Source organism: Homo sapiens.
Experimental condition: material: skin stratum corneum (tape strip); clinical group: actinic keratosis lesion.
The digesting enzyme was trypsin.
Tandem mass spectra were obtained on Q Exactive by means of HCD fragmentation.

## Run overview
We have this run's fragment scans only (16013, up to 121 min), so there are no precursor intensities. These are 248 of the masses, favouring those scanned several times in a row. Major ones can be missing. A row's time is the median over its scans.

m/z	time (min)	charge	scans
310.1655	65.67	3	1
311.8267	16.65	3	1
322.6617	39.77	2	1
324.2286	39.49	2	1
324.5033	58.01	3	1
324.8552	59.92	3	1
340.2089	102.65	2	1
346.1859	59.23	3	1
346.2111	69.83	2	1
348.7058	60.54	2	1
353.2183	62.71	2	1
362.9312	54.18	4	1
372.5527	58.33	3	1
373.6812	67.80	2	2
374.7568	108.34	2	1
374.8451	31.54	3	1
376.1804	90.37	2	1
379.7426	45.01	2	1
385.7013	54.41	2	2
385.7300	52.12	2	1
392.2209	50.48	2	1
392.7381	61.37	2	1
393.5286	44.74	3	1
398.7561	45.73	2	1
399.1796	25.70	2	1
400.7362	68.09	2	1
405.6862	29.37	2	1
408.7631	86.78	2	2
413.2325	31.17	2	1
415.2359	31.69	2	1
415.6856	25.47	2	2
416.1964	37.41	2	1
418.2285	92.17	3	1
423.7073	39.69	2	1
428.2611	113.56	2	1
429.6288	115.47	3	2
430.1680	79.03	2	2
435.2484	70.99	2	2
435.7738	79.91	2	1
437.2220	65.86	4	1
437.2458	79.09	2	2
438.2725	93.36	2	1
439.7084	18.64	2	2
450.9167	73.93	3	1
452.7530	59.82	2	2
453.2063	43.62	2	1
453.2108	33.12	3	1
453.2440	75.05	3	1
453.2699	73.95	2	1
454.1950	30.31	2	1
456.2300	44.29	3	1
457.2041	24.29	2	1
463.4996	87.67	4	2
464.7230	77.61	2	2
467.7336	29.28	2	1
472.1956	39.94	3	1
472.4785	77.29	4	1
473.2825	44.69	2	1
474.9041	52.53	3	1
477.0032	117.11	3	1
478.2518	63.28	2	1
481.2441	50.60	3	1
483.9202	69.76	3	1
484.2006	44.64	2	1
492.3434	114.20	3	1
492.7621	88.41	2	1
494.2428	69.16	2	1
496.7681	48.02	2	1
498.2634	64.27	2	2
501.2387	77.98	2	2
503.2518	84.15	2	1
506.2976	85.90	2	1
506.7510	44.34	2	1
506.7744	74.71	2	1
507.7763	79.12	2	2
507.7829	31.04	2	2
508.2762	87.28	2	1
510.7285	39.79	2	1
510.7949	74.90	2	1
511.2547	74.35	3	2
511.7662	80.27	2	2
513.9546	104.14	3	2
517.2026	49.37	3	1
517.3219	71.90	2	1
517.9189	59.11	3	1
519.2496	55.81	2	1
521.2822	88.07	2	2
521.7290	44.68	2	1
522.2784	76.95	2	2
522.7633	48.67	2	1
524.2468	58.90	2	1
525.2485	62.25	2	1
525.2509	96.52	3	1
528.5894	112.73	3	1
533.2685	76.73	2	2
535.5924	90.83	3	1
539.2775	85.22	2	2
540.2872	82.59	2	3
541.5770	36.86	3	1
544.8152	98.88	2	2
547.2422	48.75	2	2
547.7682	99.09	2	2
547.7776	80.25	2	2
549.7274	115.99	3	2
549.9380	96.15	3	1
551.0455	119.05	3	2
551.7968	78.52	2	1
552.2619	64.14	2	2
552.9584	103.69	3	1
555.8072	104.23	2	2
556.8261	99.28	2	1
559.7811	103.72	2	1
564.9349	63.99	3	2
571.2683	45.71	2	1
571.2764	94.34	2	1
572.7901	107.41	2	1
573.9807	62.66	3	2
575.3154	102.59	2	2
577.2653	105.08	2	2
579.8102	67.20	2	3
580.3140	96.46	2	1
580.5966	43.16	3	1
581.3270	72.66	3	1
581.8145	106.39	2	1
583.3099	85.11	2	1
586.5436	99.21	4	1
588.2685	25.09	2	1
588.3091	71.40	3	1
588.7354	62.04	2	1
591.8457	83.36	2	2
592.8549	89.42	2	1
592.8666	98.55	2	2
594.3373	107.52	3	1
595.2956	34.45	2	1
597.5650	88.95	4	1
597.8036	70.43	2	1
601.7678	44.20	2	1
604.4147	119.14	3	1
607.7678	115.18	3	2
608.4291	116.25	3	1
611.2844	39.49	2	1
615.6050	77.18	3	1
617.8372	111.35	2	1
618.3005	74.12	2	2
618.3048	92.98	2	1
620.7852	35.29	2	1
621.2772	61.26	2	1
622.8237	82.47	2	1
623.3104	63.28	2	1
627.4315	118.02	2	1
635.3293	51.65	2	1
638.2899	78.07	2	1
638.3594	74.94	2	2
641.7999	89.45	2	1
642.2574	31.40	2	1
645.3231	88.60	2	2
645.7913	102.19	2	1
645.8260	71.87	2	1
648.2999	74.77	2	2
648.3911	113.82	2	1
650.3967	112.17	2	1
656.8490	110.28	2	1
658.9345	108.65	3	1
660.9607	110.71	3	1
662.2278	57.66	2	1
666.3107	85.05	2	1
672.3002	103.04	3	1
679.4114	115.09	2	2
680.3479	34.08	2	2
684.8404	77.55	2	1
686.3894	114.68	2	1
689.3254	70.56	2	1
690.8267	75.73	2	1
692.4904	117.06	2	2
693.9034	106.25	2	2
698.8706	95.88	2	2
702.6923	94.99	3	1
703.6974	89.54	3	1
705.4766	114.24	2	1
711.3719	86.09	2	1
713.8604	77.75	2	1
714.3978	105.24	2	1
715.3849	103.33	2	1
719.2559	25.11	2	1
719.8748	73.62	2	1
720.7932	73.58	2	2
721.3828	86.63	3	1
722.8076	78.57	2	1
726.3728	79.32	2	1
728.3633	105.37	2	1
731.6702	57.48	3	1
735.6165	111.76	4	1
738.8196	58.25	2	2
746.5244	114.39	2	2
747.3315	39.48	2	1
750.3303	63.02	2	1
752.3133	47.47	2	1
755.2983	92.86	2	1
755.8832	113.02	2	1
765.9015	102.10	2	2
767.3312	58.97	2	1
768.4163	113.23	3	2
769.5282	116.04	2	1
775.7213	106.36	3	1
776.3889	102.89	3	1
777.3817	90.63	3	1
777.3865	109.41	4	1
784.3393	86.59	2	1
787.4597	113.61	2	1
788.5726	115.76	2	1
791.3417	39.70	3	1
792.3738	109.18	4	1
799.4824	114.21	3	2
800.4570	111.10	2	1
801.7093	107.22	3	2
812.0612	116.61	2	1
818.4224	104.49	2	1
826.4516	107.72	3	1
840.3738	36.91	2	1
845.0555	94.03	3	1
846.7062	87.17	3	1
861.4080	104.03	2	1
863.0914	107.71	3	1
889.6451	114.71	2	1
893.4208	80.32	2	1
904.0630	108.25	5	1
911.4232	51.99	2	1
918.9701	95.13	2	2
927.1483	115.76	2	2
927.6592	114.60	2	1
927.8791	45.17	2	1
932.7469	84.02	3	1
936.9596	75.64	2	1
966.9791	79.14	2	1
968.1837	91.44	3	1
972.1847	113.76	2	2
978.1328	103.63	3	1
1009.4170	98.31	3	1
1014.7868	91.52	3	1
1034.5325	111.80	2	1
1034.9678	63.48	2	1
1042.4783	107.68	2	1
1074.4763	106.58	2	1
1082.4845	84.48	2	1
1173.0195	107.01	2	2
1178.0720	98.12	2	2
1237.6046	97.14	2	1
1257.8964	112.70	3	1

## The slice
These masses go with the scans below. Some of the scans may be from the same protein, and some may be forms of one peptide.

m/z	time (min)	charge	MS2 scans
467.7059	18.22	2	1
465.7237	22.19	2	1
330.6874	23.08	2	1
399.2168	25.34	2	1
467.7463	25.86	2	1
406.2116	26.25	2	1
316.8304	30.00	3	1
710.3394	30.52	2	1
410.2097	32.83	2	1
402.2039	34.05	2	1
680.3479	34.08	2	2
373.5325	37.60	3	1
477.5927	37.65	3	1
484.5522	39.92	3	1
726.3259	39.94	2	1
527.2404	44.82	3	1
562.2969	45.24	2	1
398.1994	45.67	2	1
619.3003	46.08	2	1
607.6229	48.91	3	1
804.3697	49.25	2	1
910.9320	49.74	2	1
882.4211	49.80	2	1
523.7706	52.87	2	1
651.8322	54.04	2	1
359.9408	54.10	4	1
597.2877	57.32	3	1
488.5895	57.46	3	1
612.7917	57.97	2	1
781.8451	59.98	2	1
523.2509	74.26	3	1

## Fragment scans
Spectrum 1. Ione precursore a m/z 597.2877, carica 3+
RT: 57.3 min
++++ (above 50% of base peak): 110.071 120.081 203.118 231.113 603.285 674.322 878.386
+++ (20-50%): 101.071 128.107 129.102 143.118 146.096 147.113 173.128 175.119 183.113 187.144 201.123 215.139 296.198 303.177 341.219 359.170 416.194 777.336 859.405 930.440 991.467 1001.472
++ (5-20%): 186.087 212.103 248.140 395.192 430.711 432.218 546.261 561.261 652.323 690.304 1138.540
Top candidate: [+26.0157]-FGQGVHHAAGQAGNEAGR
Estimated confidence: highly likely, 90%
Lower-ranked matches: none in contention
Peak assignments: imm. H 110.071, imm. F 120.081, y6 603.285, a2 203.118, y7 674.322, b2 231.113, imm. Q 101.071, y10 930.440, y9 859.405, y1 175.119, y11 1001.472, y3 303.177, b4 416.194, a1 146.096, b3 359.170, b7++ 395.192, b6 652.323, y5 546.261, GQ internal 186.087, b8++ 430.711, y12-NH3++ 561.261, y4 432.218, y12 1138.540

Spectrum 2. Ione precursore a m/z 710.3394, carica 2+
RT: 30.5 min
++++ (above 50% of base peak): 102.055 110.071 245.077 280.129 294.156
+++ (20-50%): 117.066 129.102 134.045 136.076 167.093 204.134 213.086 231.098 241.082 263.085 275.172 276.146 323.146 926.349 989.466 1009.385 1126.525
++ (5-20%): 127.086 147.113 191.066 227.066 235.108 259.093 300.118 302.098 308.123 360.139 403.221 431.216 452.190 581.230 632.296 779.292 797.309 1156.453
Top candidate: GVHHGANQAGSEAGK
Estimated confidence: highly likely, 90%
Lower-ranked matches: none in contention
Peak assignments: imm. H 110.071, imm. E 102.055, b3 294.156, y11 989.466, y2 204.134, y12 1126.525, y3 275.172, a2 129.102, b3-H2O 276.146, a4 403.221, y13++ 632.296, b4 431.216, y1 147.113

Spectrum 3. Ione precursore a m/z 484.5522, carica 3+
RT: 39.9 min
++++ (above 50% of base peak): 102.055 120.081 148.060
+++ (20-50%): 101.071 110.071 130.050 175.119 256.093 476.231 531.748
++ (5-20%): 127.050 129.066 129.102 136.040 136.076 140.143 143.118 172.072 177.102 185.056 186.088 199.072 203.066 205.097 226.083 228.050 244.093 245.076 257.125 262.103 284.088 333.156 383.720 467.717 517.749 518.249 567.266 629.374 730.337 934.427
Top candidate: FGQGAHHAAGQAGNE
Estimated confidence: almost certain, 99%
Lower-ranked matches: none in contention
Peak assignments: imm. F 120.081, imm. E 102.055, y1 148.060, imm. H 110.071, b11++ 531.748, imm. Q 101.071, y1-H2O 130.050, y2-NH3 245.076, GQ internal 186.088, GA internal 129.066, b2 205.097, b10 934.427, b10++ 467.717, GN internal 172.072, a2 177.102, QGA internal 257.125, y2 262.103, b12++ 567.266, b3 333.156, y2-H2O 244.093

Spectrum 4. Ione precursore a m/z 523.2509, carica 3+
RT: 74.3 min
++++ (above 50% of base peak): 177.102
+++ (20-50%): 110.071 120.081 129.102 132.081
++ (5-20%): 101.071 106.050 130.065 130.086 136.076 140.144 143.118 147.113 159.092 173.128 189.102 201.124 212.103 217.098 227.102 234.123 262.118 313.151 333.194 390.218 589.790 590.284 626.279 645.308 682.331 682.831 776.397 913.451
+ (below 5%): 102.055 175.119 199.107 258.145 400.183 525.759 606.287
Top candidate: [+57.0215]-FGQGAHHGLSEGWK
Estimated confidence: highly likely, 85%
Lower-ranked matches: none in contention
Peak assignments: a1 177.102, imm. F 120.081, y1-H2O 129.102, imm. H 110.071, y1 147.113, imm. W 159.092, LS-CO internal 173.128, y1-NH3 130.086, y13++ M+1 682.831, y13++ 682.331, y7 776.397, b2 262.118, y12-NH3++ 645.308, a2 234.123, LS internal 201.124, imm. Q 101.071, y11++ 589.790, y8 913.451, y3 390.218, y2 333.194, imm. E 102.055, y5 606.287, y9++ 525.759, GLS internal 258.145

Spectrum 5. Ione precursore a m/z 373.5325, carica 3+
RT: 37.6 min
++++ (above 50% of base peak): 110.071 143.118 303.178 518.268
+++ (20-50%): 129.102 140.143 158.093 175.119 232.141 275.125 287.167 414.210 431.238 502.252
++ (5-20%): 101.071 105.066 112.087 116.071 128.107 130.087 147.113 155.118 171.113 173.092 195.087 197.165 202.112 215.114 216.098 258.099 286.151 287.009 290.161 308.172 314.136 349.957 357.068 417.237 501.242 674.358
Top candidate: GLHHGVSQAGR
Estimated confidence: almost certain, 99%
Lower-ranked matches: none in contention
Peak assignments: a2 143.118, imm. H 110.071, y3 303.178, y5 518.268, y1 175.119, y2 232.141, HH internal 275.125, y4-NH3 414.210, b5 502.252, y1-NH3 158.093, y4 431.238, imm. Q 101.071, b3 308.172, y7 674.358, SQ internal 216.098, y5-NH3 501.242, y2-NH3 215.114, b3-H2O 290.161, y3-NH3 286.151, b2 171.113, imm. R-NH3 112.087, HG internal 195.087

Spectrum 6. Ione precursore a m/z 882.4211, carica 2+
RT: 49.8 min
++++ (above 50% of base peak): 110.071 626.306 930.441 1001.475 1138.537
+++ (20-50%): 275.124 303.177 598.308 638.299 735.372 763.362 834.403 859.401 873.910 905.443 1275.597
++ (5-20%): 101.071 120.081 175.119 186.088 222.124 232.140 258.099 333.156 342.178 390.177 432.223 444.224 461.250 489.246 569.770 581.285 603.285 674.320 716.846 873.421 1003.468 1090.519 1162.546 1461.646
Relative to scan 1, this peptide measures about 26.01 Da lighter. The peaks in common include scan 1's y3, y4, y6, y7, y9, y10, y11 and y12. Shifted by that mass: that scan's b3 to 333.156, b4 to 390.177, b6 to 626.306.
Top candidate: FGQGVHHAAGQAGNEAGR
Estimated confidence: almost certain, 99%
Lower-ranked matches: none in contention
Peak assignments: y12 1138.537, y11 1001.475, b6 626.306, y10 930.441, imm. H 110.071, b7 763.362, y9 859.401, y3 303.177, y13 1275.597, y13++ 638.299, b8 834.403, p-NH3++ 873.910, a7 735.372, HH internal 275.124, b9 905.443, a6 598.308, y1 175.119, p-H2O++ 873.421, y7 674.320, imm. Q 101.071, a5 461.250, b4 390.177, y2 232.140, b5 489.246, imm. F 120.081, b12++ 581.285, y6 603.285, y12++ 569.770, GQ internal 186.088, b11 1090.519, b3 333.156, GQGV internal 342.178, y4 432.223

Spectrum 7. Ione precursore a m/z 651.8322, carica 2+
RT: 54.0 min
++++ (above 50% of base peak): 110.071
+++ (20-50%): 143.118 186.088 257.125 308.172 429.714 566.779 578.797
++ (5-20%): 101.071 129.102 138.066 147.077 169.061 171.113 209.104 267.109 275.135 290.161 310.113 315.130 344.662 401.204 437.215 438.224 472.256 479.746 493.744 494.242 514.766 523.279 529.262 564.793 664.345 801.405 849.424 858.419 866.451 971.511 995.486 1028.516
Top candidate: VAHEINHGIGQAG
Estimated confidence: almost certain, 99%
Lower-ranked matches: none in contention
Peak assignments: imm. H 110.071, b3 308.172, GQ internal 186.088, b8++ 429.714, a2 143.118, y3-H2O 257.125, y11++ 566.779, b11++ 578.797, b4 437.215, b2 171.113, HE internal 267.109, AH internal 209.104, imm. Q 101.071, y2 147.077, y10 995.486, y9 866.451, b10++ 514.766, y9-NH3 849.424, b8 858.419, b6 664.345, y4-NH3 315.130, b7 801.405, b9 971.511, y3 275.135, b7++ 401.204, b3-H2O 290.161

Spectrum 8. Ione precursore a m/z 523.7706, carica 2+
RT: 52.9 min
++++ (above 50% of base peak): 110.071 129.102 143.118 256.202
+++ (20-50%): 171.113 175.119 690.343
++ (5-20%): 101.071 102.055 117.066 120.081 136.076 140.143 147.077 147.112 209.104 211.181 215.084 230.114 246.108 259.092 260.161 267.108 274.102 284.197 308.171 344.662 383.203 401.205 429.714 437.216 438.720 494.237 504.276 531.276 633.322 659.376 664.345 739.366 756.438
Against scan 7, this peptide measures about 256.12 Da lighter. Recurring here: that scan's b2, b3, b4, b6, b7++ and b8++. Shifted by that mass, divided by the ion's charge: that scan's y10 to 739.366 (y7 here), y11++ to 438.720 (y8++ here).
Top candidate: VAHEINHGIG
Estimated confidence: almost certain, 98%
Lower-ranked matches: none in contention
Peak assignments: a2 143.118, imm. H 110.071, b2 171.113, b3 308.171, b8++ 429.714, imm. E 102.055, y7 739.366, b7++ 401.205, b6 664.345, y8++ 438.720, AH internal 209.104, HEIN internal 494.237, HE internal 267.108, b4 437.216, y4 383.203

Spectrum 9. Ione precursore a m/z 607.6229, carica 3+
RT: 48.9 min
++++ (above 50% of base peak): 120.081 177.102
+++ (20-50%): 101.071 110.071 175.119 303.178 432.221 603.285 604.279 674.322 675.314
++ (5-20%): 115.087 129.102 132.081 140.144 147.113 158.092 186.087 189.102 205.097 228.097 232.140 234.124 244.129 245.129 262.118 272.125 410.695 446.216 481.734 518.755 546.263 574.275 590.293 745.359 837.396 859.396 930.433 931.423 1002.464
Top candidate: [+57.0215]-FGQGVHHAAGQAGNEAGR
Estimated confidence: about even, 40%
Lower-ranked matches: FGQGVH[+57.0215]HAAGQAGNEAGR, less likely, 15%; FGQGVHH[+57.0215]AAGQAGNEAGR, less likely, 15%
Localization is not certain.
Peak assignments for the leading candidate: imm. F 120.081, a1 177.102, y6 603.285, y7 674.322, imm. Q 101.071, y4 432.221, y3 303.178, imm. H 110.071, y1 175.119, y9 859.396, b2 262.118, b1 205.097, GQ internal 186.087, b11++ 574.275, b8++ 446.216, b5 546.263, y1-NH3 158.092, b7++ 410.695, b9++ 481.734, y2 232.140, b10-NH3 1002.464, a2 234.124, y10 930.433

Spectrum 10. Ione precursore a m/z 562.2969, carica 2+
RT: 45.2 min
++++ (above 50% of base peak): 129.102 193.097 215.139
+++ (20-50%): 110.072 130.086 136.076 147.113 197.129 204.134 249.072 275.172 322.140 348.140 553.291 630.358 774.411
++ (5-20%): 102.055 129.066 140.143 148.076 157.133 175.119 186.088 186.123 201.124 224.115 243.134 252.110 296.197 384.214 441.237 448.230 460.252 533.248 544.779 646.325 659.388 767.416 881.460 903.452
Top candidate: EINHGIGQAGK
Estimated confidence: almost certain, 99%
Lower-ranked matches: none in contention
Peak assignments: a2 215.139, y1-H2O 129.102, y2 204.134, imm. H 110.072, y7 630.358, y1 147.113, y3 275.172, p-H2O++ 553.291, y1-NH3 130.086, y5 460.252, y2-H2O 186.123, y8 767.416, a1 102.055, AG internal 129.066, NH internal 252.110, GQ internal 186.088, b2 243.134, y9 881.460, y9++ 441.237, b5-H2O 533.248, y8++ 384.214, NH-CO internal 224.115

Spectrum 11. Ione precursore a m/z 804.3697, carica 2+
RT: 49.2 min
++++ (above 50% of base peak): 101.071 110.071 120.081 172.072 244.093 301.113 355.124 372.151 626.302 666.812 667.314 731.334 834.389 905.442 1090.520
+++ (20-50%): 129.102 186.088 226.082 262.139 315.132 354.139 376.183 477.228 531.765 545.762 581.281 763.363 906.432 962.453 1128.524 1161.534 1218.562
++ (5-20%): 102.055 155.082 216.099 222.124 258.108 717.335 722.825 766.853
Against scan 6, this peptide measures about 156.10 Da lighter. Shared peaks include that scan's b6, b7, b8, b9, b11 and b12++.
Top candidate: FGQGVHHAAGQAGNEAG
Estimated confidence: almost certain, 99%
Lower-ranked matches: none in contention
Peak assignments: b11 1090.520, b15++ 731.334, imm. F 120.081, NE internal 244.093, b14++ M+1 667.314, b8 834.389, imm. Q 101.071, y4-H2O 372.151, b9 905.442, GN internal 172.072, b6 626.302, imm. H 110.071, b14++ 666.812, GNE internal 301.113, b12++ 581.281, NE-H2O internal 226.082, b7 763.363, NEA internal 315.132, GQ internal 186.088, b10 962.453, b11++ 545.762, b13 1218.562, b15-NH3++ 722.825, y3-H2O 258.108, imm. E 102.055, NE-CO internal 216.099, b16++ 766.853

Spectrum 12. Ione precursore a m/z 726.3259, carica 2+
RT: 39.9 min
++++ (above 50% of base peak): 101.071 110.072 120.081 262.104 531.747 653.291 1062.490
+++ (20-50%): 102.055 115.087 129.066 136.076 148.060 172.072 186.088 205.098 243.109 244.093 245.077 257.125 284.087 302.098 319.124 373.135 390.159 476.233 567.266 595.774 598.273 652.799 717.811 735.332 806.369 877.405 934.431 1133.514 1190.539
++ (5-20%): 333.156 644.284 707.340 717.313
Same neutral mass as scan 3, in a different charge state and at about the same time. Recurring here: scan 3's b2, b3, b10, b11++, b12++, y1 and y2.
Top candidate: FGQGAHHAAGQAGNE
Estimated confidence: almost certain, 99%
Lower-ranked matches: none in contention
Peak assignments: imm. F 120.081, b11++ 531.747, imm. Q 101.071, imm. H 110.072, b11 1062.490, y2 262.104, b9 877.405, y2-NH3 245.077, b8 806.369, GQ internal 186.088, GQG internal 243.109, b12++ 567.266, y2-H2O 244.093, b10 934.431, b7 735.332, GN internal 172.072, y4 390.159, y1 148.060, QGA internal 257.125, y3 319.124, b2 205.098, p-NH3++ 717.811, b13++ 595.774, b14++ 652.799, b12 1133.514, GA internal 129.066, b13 1190.539, y3-NH3 302.098, b6 598.273, y4-NH3 373.135, imm. E 102.055, y8 717.313, b3 333.156, b14-NH3++ 644.284, a7 707.340

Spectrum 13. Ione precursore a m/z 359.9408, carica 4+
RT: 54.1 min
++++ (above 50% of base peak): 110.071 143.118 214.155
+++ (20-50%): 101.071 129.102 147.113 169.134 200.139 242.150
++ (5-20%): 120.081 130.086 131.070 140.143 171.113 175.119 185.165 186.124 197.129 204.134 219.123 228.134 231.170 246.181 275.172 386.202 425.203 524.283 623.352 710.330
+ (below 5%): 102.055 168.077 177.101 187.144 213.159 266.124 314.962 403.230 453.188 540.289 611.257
Top candidate: AVQGFHTGVHQAGK
Estimated confidence: highly likely, 90%
Lower-ranked matches: none in contention
Peak assignments: imm. H 110.071, a2 143.118, imm. Q 101.071, y1-H2O 129.102, y1 147.113, imm. F 120.081, y1-NH3 130.086, y2 204.134, b2 171.113, y3 275.172, y4-NH3 386.202, y2-H2O 186.124, y4 403.230, y5 540.289

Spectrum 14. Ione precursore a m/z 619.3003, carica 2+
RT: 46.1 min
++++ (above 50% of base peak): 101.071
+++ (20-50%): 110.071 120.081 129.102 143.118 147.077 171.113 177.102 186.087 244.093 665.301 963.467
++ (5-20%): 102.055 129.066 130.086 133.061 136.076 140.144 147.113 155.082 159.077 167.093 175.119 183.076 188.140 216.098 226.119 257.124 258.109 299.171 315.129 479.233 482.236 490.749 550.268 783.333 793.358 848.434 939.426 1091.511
Top candidate: LGQGVNHAADQAG
Estimated confidence: almost certain, 99%
Lower-ranked matches: none in contention
Peak assignments: imm. Q 101.071, a2 143.118, y2 147.077, imm. H 110.071, b2 171.113, b10 963.467, y3-H2O 257.124, b3 299.171, y10 939.426, b11 1091.511, b9 848.434, b10++ 482.236, y3-NH3 258.109, y2-H2O 129.066, ADQ internal 315.129, y8 783.333

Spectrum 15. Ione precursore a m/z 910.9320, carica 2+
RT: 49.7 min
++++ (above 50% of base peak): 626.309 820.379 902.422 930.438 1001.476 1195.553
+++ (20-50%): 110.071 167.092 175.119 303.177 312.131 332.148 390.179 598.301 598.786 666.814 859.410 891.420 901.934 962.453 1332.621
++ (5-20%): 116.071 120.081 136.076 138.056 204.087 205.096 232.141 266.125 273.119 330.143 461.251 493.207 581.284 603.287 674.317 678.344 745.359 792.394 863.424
Compared with scan 6, this peptide measures about 57.02 Da heavier. The peaks in common include that scan's y1, y2, y3, y6, y7, y9, y10 and y11. Shifted by that mass: scan 6's b7 to 820.379, b8 to 891.420, b9 to 962.453, y12 to 1195.553, y13 to 1332.621.
Top candidate: FGQGVHH[+57.0215]AAGQAGNEAGR
Estimated confidence: highly likely, 90%
Lower-ranked matches: none in contention
Peak assignments: y11 1001.476, y12 1195.553, y10 930.438, p-NH3++ 902.422, b6 626.309, b7 820.379, b8 891.420, y3 303.177, y9 859.410, y13++ 666.814, y13 1332.621, imm. H 110.071, y1 175.119, b4 390.179, b9 962.453, p-H2O++ 901.934, HH[+57.0215] internal 332.148, imm. F 120.081, a7 792.394, y6 603.287, y2 232.141, H[+57.0215]A internal 266.125, y7 674.317, b2 205.096, a8 863.424

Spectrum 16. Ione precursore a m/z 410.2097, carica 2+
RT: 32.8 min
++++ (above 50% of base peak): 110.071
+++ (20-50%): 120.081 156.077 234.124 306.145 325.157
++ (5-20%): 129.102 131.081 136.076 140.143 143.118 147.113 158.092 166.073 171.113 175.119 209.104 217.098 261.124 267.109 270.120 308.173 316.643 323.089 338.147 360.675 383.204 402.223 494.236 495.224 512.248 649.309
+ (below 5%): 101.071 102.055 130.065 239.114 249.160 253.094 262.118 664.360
Compared with scan 8, the neutral mass is about 227.12 Da lighter. The peaks in common include that scan's b2 and b3. Moved by the same mass, divided by the ion's charge: that scan's y4 to 156.077 (y1 here), y7 to 512.248 (y4 here), y8++ to 325.157 (y5++ here).
Top candidate: VAHEINH
Estimated confidence: almost certain, 99%
Lower-ranked matches: none in contention
Peak assignments: imm. H 110.071, y1 156.077, y5++ 325.157, a2 143.118, HE internal 267.109, y4 512.248, y6++ 360.675, AH internal 209.104, y4-H2O 494.236, y2 270.120, b3 308.173, y4-NH3 495.224, y5-NH3++ 316.643, y5 649.309, y3 383.204, b2 171.113, AHE internal 338.147, y2-NH3 253.094, HE-CO internal 239.114, imm. E 102.055

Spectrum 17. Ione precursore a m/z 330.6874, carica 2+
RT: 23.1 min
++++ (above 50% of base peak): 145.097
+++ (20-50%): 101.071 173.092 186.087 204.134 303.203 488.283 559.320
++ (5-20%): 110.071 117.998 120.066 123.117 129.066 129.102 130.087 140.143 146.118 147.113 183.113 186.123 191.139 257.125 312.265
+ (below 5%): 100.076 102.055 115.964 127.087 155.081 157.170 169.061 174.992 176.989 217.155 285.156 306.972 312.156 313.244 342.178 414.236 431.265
Top candidate: TAGQVGK
Estimated confidence: almost certain, 99%
Lower-ranked matches: none in contention
Peak assignments: a2 145.097, y5 488.283, y2 204.134, y3 303.203, GQ internal 186.087, b2 173.092, y6 559.320, imm. Q 101.071, y1-H2O 129.102, AGQ internal 257.125, y1 147.113, y1-NH3 130.087, AG internal 129.066, y2-H2O 186.123, GQV internal 285.156, y4-NH3 414.236, b2-H2O 155.081, GQVG internal 342.178, y4 431.265

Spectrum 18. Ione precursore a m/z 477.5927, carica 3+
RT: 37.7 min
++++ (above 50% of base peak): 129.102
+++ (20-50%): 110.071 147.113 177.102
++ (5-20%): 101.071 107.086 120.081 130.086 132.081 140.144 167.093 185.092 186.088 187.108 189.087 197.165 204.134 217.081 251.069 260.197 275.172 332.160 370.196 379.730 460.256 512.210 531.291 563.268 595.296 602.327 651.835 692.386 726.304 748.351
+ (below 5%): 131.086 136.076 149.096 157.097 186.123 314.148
Top candidate: KLGQGAHHAAGQAGK
Estimated confidence: almost certain, 99%
Lower-ranked matches: none in contention
Peak assignments: y1-H2O 129.102, imm. H 110.071, y1 147.113, y2 204.134, y7 602.327, y1-NH3 130.086, y2-NH3 187.108, y13++ 595.296, y14++ 651.835, y8++ 370.196, b7 692.386, y5 460.256, y3 275.172, y6 531.291, imm. Q 101.071, y2-H2O 186.123, GQGA internal 314.148

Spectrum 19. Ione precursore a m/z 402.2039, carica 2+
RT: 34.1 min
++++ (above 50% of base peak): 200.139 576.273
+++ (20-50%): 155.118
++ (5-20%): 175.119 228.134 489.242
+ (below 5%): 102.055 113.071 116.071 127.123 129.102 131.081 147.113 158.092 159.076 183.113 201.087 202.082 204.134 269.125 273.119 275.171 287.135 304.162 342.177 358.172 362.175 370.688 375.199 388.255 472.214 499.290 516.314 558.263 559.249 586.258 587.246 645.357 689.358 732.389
Top candidate: [+57.0215]-GLSNAER
Estimated confidence: highly likely, 85%
Lower-ranked matches: none in contention
Peak assignments: a2 200.139, y5 576.273, y1 175.119, y4 489.242, b2 228.134, y3 375.199, SN internal 202.082, y5-NH3 559.249, y1-NH3 158.092, SNA internal 273.119, y3-NH3 358.172, y2 304.162, y6 689.358, y2-NH3 287.135, imm. E 102.055, y4-NH3 472.214, y5-H2O 558.263, AE internal 201.087

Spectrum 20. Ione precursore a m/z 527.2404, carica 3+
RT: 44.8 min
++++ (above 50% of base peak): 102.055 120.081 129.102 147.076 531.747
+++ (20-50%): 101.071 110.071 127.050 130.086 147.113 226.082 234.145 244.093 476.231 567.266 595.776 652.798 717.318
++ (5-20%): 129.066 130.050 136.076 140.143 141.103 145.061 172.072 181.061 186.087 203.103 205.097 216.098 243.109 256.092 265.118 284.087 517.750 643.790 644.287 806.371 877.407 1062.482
Against scan 12, this peptide measures about 128.06 Da heavier. Recurring here: that scan's b2, b8, b9, b11, b11++, b12++, b13++ and b14++.
Top candidate: FGQGAHHAAGQAGNEAG
Estimated confidence: almost certain, 99%
Lower-ranked matches: none in contention
Peak assignments: imm. F 120.081, imm. E 102.055, y2 147.076, b11++ 531.747, imm. Q 101.071, b14++ 652.798, b12++ 567.266, NE-H2O internal 226.082, b13++ 595.776, imm. H 110.071, NE internal 244.093, b15++ 717.318, GN internal 172.072, GQG internal 243.109, GQ internal 186.087, b9 877.407, b2 205.097, b8 806.371, b11 1062.482, y2-H2O 129.066, b14-NH3++ 644.287, b14-H2O++ 643.790, NE-CO internal 216.098

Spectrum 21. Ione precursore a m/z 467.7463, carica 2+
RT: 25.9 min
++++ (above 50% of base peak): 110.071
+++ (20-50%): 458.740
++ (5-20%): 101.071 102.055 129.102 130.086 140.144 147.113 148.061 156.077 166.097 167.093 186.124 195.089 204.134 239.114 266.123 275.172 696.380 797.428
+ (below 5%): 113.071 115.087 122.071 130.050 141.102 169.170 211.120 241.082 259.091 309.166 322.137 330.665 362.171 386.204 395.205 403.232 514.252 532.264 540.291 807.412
Relative to scan 13, this peptide measures about 502.26 Da lighter. The peaks in common include that scan's y1, y2, y3, y4 and y5.
Top candidate: HTGVHQAGK
Estimated confidence: almost certain, 99%
Lower-ranked matches: none in contention
Peak assignments: imm. H 110.071, p-H2O++ 458.740, y1-H2O 129.102, b2 239.114, y2 204.134, y8 797.428, y7 696.380, y3 275.172, imm. Q 101.071, y1 147.113, y1-NH3 130.086, HQ internal 266.123, y2-H2O 186.124, y4-NH3 386.204, b4 395.205, b5 532.264, b6++ 330.665, b5-H2O 514.252, a2 211.120, y5 540.291, y4 403.232

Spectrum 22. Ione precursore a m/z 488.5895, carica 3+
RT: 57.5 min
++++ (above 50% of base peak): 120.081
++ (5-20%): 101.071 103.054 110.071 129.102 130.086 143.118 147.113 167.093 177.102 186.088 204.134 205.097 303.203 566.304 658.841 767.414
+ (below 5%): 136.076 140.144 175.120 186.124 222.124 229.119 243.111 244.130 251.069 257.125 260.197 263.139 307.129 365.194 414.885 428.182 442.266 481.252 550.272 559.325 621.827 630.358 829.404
Top candidate: FGQGIH[+57.0215]HAAGQVGK
Estimated confidence: highly likely, 85%
Lower-ranked matches: none in contention
Peak assignments: imm. F 120.081, y1-H2O 129.102, y2 204.134, imm. Q 101.071, y1 147.113, a2 177.102, y13++ 658.841, imm. H 110.071, b2 205.097, GQ internal 186.088, y11++ 566.304, y8 767.414, y3 303.203, y1-NH3 130.086, y2-H2O 186.124, y7 630.358, y6 559.325, y9++ 481.252, GQG internal 243.111, y12-NH3++ 621.827, GIH[+57.0215] internal 365.194, AGQ internal 257.125

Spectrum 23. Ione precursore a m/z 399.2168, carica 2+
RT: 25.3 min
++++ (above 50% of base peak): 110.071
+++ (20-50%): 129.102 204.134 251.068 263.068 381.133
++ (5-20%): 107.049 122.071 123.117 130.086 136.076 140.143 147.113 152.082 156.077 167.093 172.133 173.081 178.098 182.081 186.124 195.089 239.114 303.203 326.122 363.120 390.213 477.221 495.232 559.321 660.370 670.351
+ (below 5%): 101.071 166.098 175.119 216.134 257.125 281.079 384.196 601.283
Relative to scan 17, the neutral mass is about 137.06 Da heavier. The peaks in common include that scan's y1, y2, y3 and y6.
Top candidate: HTAGQVGK
Estimated confidence: almost certain, 99%
Lower-ranked matches: none in contention
Peak assignments: imm. H 110.071, y1-H2O 129.102, y2 204.134, b2 239.114, p-H2O++ 390.213, y1 147.113, y7 660.370, b5 495.232, y1-NH3 130.086, y3 303.203, y2-H2O 186.124, y6 559.321, b5-H2O 477.221, y4++ 216.134, AGQ internal 257.125, imm. Q 101.071

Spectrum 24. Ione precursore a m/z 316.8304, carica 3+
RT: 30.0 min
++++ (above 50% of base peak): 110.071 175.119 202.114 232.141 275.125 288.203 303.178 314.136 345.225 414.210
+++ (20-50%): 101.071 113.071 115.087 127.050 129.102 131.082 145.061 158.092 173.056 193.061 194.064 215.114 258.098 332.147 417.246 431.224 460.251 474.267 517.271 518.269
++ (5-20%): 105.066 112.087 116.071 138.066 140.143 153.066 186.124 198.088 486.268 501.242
Against scan 5, the neutral mass is about 170.11 Da lighter. The peaks in common include scan 5's y1, y2, y3 and y5. Moved by the same mass: that scan's b5 to 332.147 (b3 here).
Top candidate: HHGVSQAGR
Estimated confidence: almost certain, 99%
Lower-ranked matches: none in contention
Peak assignments: y3 303.178, y1 175.119, b2 275.125, b3-H2O 314.136, imm. H 110.071, y4-NH3 414.210, y2 232.141, b3 332.147, y1-NH3 158.092, y5 518.269, imm. Q 101.071, y2-NH3 215.114, b2++ 138.066, imm. R-NH3 112.087, y5-NH3 501.242

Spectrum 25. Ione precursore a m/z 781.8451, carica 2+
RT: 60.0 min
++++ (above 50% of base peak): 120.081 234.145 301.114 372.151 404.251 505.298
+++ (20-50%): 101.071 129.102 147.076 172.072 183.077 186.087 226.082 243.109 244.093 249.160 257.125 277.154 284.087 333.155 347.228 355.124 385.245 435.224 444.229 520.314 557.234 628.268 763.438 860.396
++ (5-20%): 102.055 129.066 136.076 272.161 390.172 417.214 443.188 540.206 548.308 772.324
Top candidate: FGQGVDNAAGQAGNEAG
Estimated confidence: more likely than not, 80%
Lower-ranked matches: none in contention
Peak assignments: y4-H2O 372.151, imm. F 120.081, DNA internal 301.114, imm. Q 101.071, GQG internal 243.109, b3 333.155, y7-H2O 628.268, y2 147.076, NAA internal 257.125, b9 860.396, imm. E 102.055, b4 390.172, b8-NH3 772.324, y2-H2O 129.066

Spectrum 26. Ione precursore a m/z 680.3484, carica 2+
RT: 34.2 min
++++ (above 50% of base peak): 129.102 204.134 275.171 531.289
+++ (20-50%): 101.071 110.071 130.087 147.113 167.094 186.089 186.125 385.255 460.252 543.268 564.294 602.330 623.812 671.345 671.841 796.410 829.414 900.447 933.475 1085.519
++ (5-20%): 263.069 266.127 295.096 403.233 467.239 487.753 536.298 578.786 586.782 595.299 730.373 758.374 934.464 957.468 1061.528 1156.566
Against scan 18, the neutral mass is about 71.07 Da lighter. Recurring here: that scan's y1, y2, y3, y5, y6 and y7.
Top candidate: LGQGAHH[+57.0215]AAGQAGK
Estimated confidence: highly likely, 90%
Lower-ranked matches: none in contention
Peak assignments: y2 204.134, y3 275.171, y1-H2O 129.102, y6 531.289, imm. Q 101.071, y8 796.410, y1 147.113, y7 602.330, imm. H 110.071, y5 460.252, b6 564.294, b11 1085.519, p-NH3++ 671.841, y1-NH3 130.087, b11++ 543.268, y9 933.475, GQ internal 186.089, b8 829.414, y13++ 623.812, y2-H2O 186.125, p-H2O++ 671.345, b9 900.447, b12 1156.566, b12++ 578.786, b7 758.374, a7 730.373, y12-NH3++ 586.782, a6 536.298, y11 1061.528, y9++ 467.239, y4 403.233, b10 957.468, y12++ 595.299, H[+57.0215]A internal 266.127

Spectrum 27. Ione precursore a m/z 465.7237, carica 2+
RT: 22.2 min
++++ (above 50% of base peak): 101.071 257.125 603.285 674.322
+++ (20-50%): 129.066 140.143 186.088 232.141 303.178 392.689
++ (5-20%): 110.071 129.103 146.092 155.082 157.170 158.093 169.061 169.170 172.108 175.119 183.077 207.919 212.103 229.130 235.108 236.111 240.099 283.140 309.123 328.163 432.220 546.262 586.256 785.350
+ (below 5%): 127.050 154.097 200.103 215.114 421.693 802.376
Relative to scan 6, this peptide measures about 833.39 Da lighter. The peaks in common include scan 6's y1, y2, y3, y4, y6 and y7. Shifted by that mass: that scan's b11 to 257.125 (b3 here).
Top candidate: AGQAGNEAGR
Estimated confidence: almost certain, 99%
Lower-ranked matches: none in contention
Peak assignments: y6 603.285, y7 674.322, a2 101.071, b3 257.125, b2 129.066, y3 303.178, GQ internal 186.088, y2 232.141, y8-H2O++ 392.689, y1 175.119, y4 432.220, b4 328.163, y5 546.262, a3 229.130, y8-NH3 785.350, QA-CO internal 172.108, y6-NH3 586.256, b3-NH3 240.099, y1-NH3 158.093, y2-NH3 215.114, y9-NH3++ 421.693, y8 802.376, QA internal 200.103

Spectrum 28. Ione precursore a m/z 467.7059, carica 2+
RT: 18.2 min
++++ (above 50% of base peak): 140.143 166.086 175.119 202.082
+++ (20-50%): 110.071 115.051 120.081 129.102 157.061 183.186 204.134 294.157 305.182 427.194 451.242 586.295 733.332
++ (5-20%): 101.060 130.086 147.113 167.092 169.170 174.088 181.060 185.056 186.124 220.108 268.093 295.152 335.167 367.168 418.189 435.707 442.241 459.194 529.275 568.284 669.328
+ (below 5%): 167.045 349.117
Top candidate: SNM[+15.9949]GSHTGK
Estimated confidence: almost certain, 99%
Lower-ranked matches: none in contention
Peak assignments: b2 202.082, y1-H2O 129.102, y6 586.295, y3 305.182, y2 204.134, imm. H 110.071, y7 733.332, b2-NH3 185.056, y1-NH3 130.086, y7-CH4SO 669.328, y1 147.113, p-CH4SO++ 435.707, a2 174.088, y6-H2O 568.284, y7++ 367.168, p-NH3++ 459.194, y7-CH4SO++ 335.167, y4 442.241, y5 529.275, y2-H2O 186.124, b3 349.117

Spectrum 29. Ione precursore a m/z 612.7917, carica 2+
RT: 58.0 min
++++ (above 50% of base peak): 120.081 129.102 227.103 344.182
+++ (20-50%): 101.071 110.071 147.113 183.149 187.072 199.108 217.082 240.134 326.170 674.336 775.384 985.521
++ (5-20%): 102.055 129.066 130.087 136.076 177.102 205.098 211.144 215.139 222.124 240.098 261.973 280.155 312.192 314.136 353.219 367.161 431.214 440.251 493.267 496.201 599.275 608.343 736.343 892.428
Top candidate: FGQGVHHGLSEG
Estimated confidence: more likely than not, 80%
Lower-ranked matches: none in contention
Peak assignments: imm. F 120.081, imm. H 110.071, imm. Q 101.071, y2-H2O 187.072, imm. E 102.055, b2 205.098, y9 892.428, y6 599.275, a2 177.102, y7 736.343

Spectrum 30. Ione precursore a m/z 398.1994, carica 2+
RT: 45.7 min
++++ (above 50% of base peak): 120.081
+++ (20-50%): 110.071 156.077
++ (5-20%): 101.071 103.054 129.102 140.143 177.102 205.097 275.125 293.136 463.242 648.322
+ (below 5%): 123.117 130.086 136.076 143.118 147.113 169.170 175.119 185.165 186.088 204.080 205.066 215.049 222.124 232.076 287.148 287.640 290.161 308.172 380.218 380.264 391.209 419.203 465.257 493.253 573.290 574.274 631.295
Top candidate: FGQGIHH
Estimated confidence: almost certain, 99%
Lower-ranked matches: none in contention
Peak assignments: imm. F 120.081, imm. H 110.071, y1 156.077, y2-H2O 275.125, y6 648.322, a2 177.102, imm. Q 101.071, b2 205.097, y2 293.136, y4 463.242, GIH internal 308.172, y5-NH3++ 287.640, y5-NH3 574.274, GQ internal 186.088, y6-NH3 631.295

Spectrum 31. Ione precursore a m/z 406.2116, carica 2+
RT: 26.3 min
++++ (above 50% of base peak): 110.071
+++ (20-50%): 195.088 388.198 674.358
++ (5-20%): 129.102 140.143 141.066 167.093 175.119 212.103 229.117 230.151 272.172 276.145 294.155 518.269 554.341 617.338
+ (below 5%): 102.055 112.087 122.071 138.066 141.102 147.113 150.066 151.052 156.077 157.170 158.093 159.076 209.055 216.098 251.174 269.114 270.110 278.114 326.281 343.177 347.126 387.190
Relative to scan 24, the neutral mass is about 137.06 Da lighter. The peaks in common include scan 24's y1 and y5. Moved by the same mass: scan 24's b3 to 195.088 (b2 here).
Top candidate: HGVSQAGR
Estimated confidence: highly likely, 95%
Lower-ranked matches: none in contention
Peak assignments: imm. H 110.071, y7 674.358, b2 195.088, y6 617.338, y5 518.269, a2 167.093, y1 175.119, b3-H2O 276.145, b3 294.155, y1-NH3 158.093, SQ internal 216.098, imm. R-NH3 112.087

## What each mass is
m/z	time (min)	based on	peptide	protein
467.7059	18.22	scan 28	SNM[+15.9949]GSHTGK	SBSN
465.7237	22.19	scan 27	AGQAGNEAGR	SBSN
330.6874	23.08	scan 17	TAGQVGK	SBSN
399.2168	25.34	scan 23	HTAGQVGK	SBSN
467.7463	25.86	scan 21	HTGVHQAGK	SBSN
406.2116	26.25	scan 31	HGVSQAGR	SBSN
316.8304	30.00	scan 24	HHGVSQAGR	SBSN
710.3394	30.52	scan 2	GVHHGANQAGSEAGK	SBSN
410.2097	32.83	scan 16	VAHEINH	SBSN
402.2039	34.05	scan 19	[+57.0215]-GLSNAER	SBSN
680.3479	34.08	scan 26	LGQGAHH[+57.0215]AAGQAGK	SBSN
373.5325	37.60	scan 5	GLHHGVSQAGR	SBSN
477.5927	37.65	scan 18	KLGQGAHHAAGQAGK	SBSN
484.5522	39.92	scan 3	FGQGAHHAAGQAGNE	SBSN
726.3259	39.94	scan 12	FGQGAHHAAGQAGNE	SBSN
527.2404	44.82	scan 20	FGQGAHHAAGQAGNEAG	SBSN
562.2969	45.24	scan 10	EINHGIGQAGK	SBSN
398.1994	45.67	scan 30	FGQGIHH	SBSN
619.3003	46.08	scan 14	LGQGVNHAADQAG	SBSN
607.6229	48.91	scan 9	[+57.0215]-FGQGVHHAAGQAGNEAGR (only a guess)	SBSN, if the peptide is right
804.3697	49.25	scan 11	FGQGVHHAAGQAGNEAG	SBSN
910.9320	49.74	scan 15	FGQGVHH[+57.0215]AAGQAGNEAGR	SBSN
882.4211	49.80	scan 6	FGQGVHHAAGQAGNEAGR	SBSN
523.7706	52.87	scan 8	VAHEINHGIG	SBSN
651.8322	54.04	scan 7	VAHEINHGIGQAG	SBSN
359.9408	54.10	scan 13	AVQGFHTGVHQAGK	SBSN
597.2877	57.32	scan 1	[+26.0157]-FGQGVHHAAGQAGNEAGR	SBSN
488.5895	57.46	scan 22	FGQGIH[+57.0215]HAAGQVGK	SBSN
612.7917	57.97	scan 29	FGQGVHHGLSEG (uncertain)	SBSN, if the peptide is right
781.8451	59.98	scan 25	FGQGVDNAAGQAGNEAG (uncertain)	SBSN, if the peptide is right
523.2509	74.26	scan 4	[+57.0215]-FGQGAHHGLSEGWK	SBSN

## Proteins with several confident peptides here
- Scans 1, 2, 3, 4, 5, 6, 7, 8, 10, 11, 12, 13, 14, 15, 16, 17, 18, 19, 20, 21, 22, 23, 24, 26, 27, 28, 30 and 31: 25 peptides of Suprabasin (SBSN, Q6UWP8). These scans cover residues 39-45, 73-81, 97-110, 137-151, 160-187, 206-219, 224-237, 242-258, 284-291, 407-417, 476-489, 494-506 and 511-525 of its 590 residues. Scans 9, 25 and 29 may belong here too.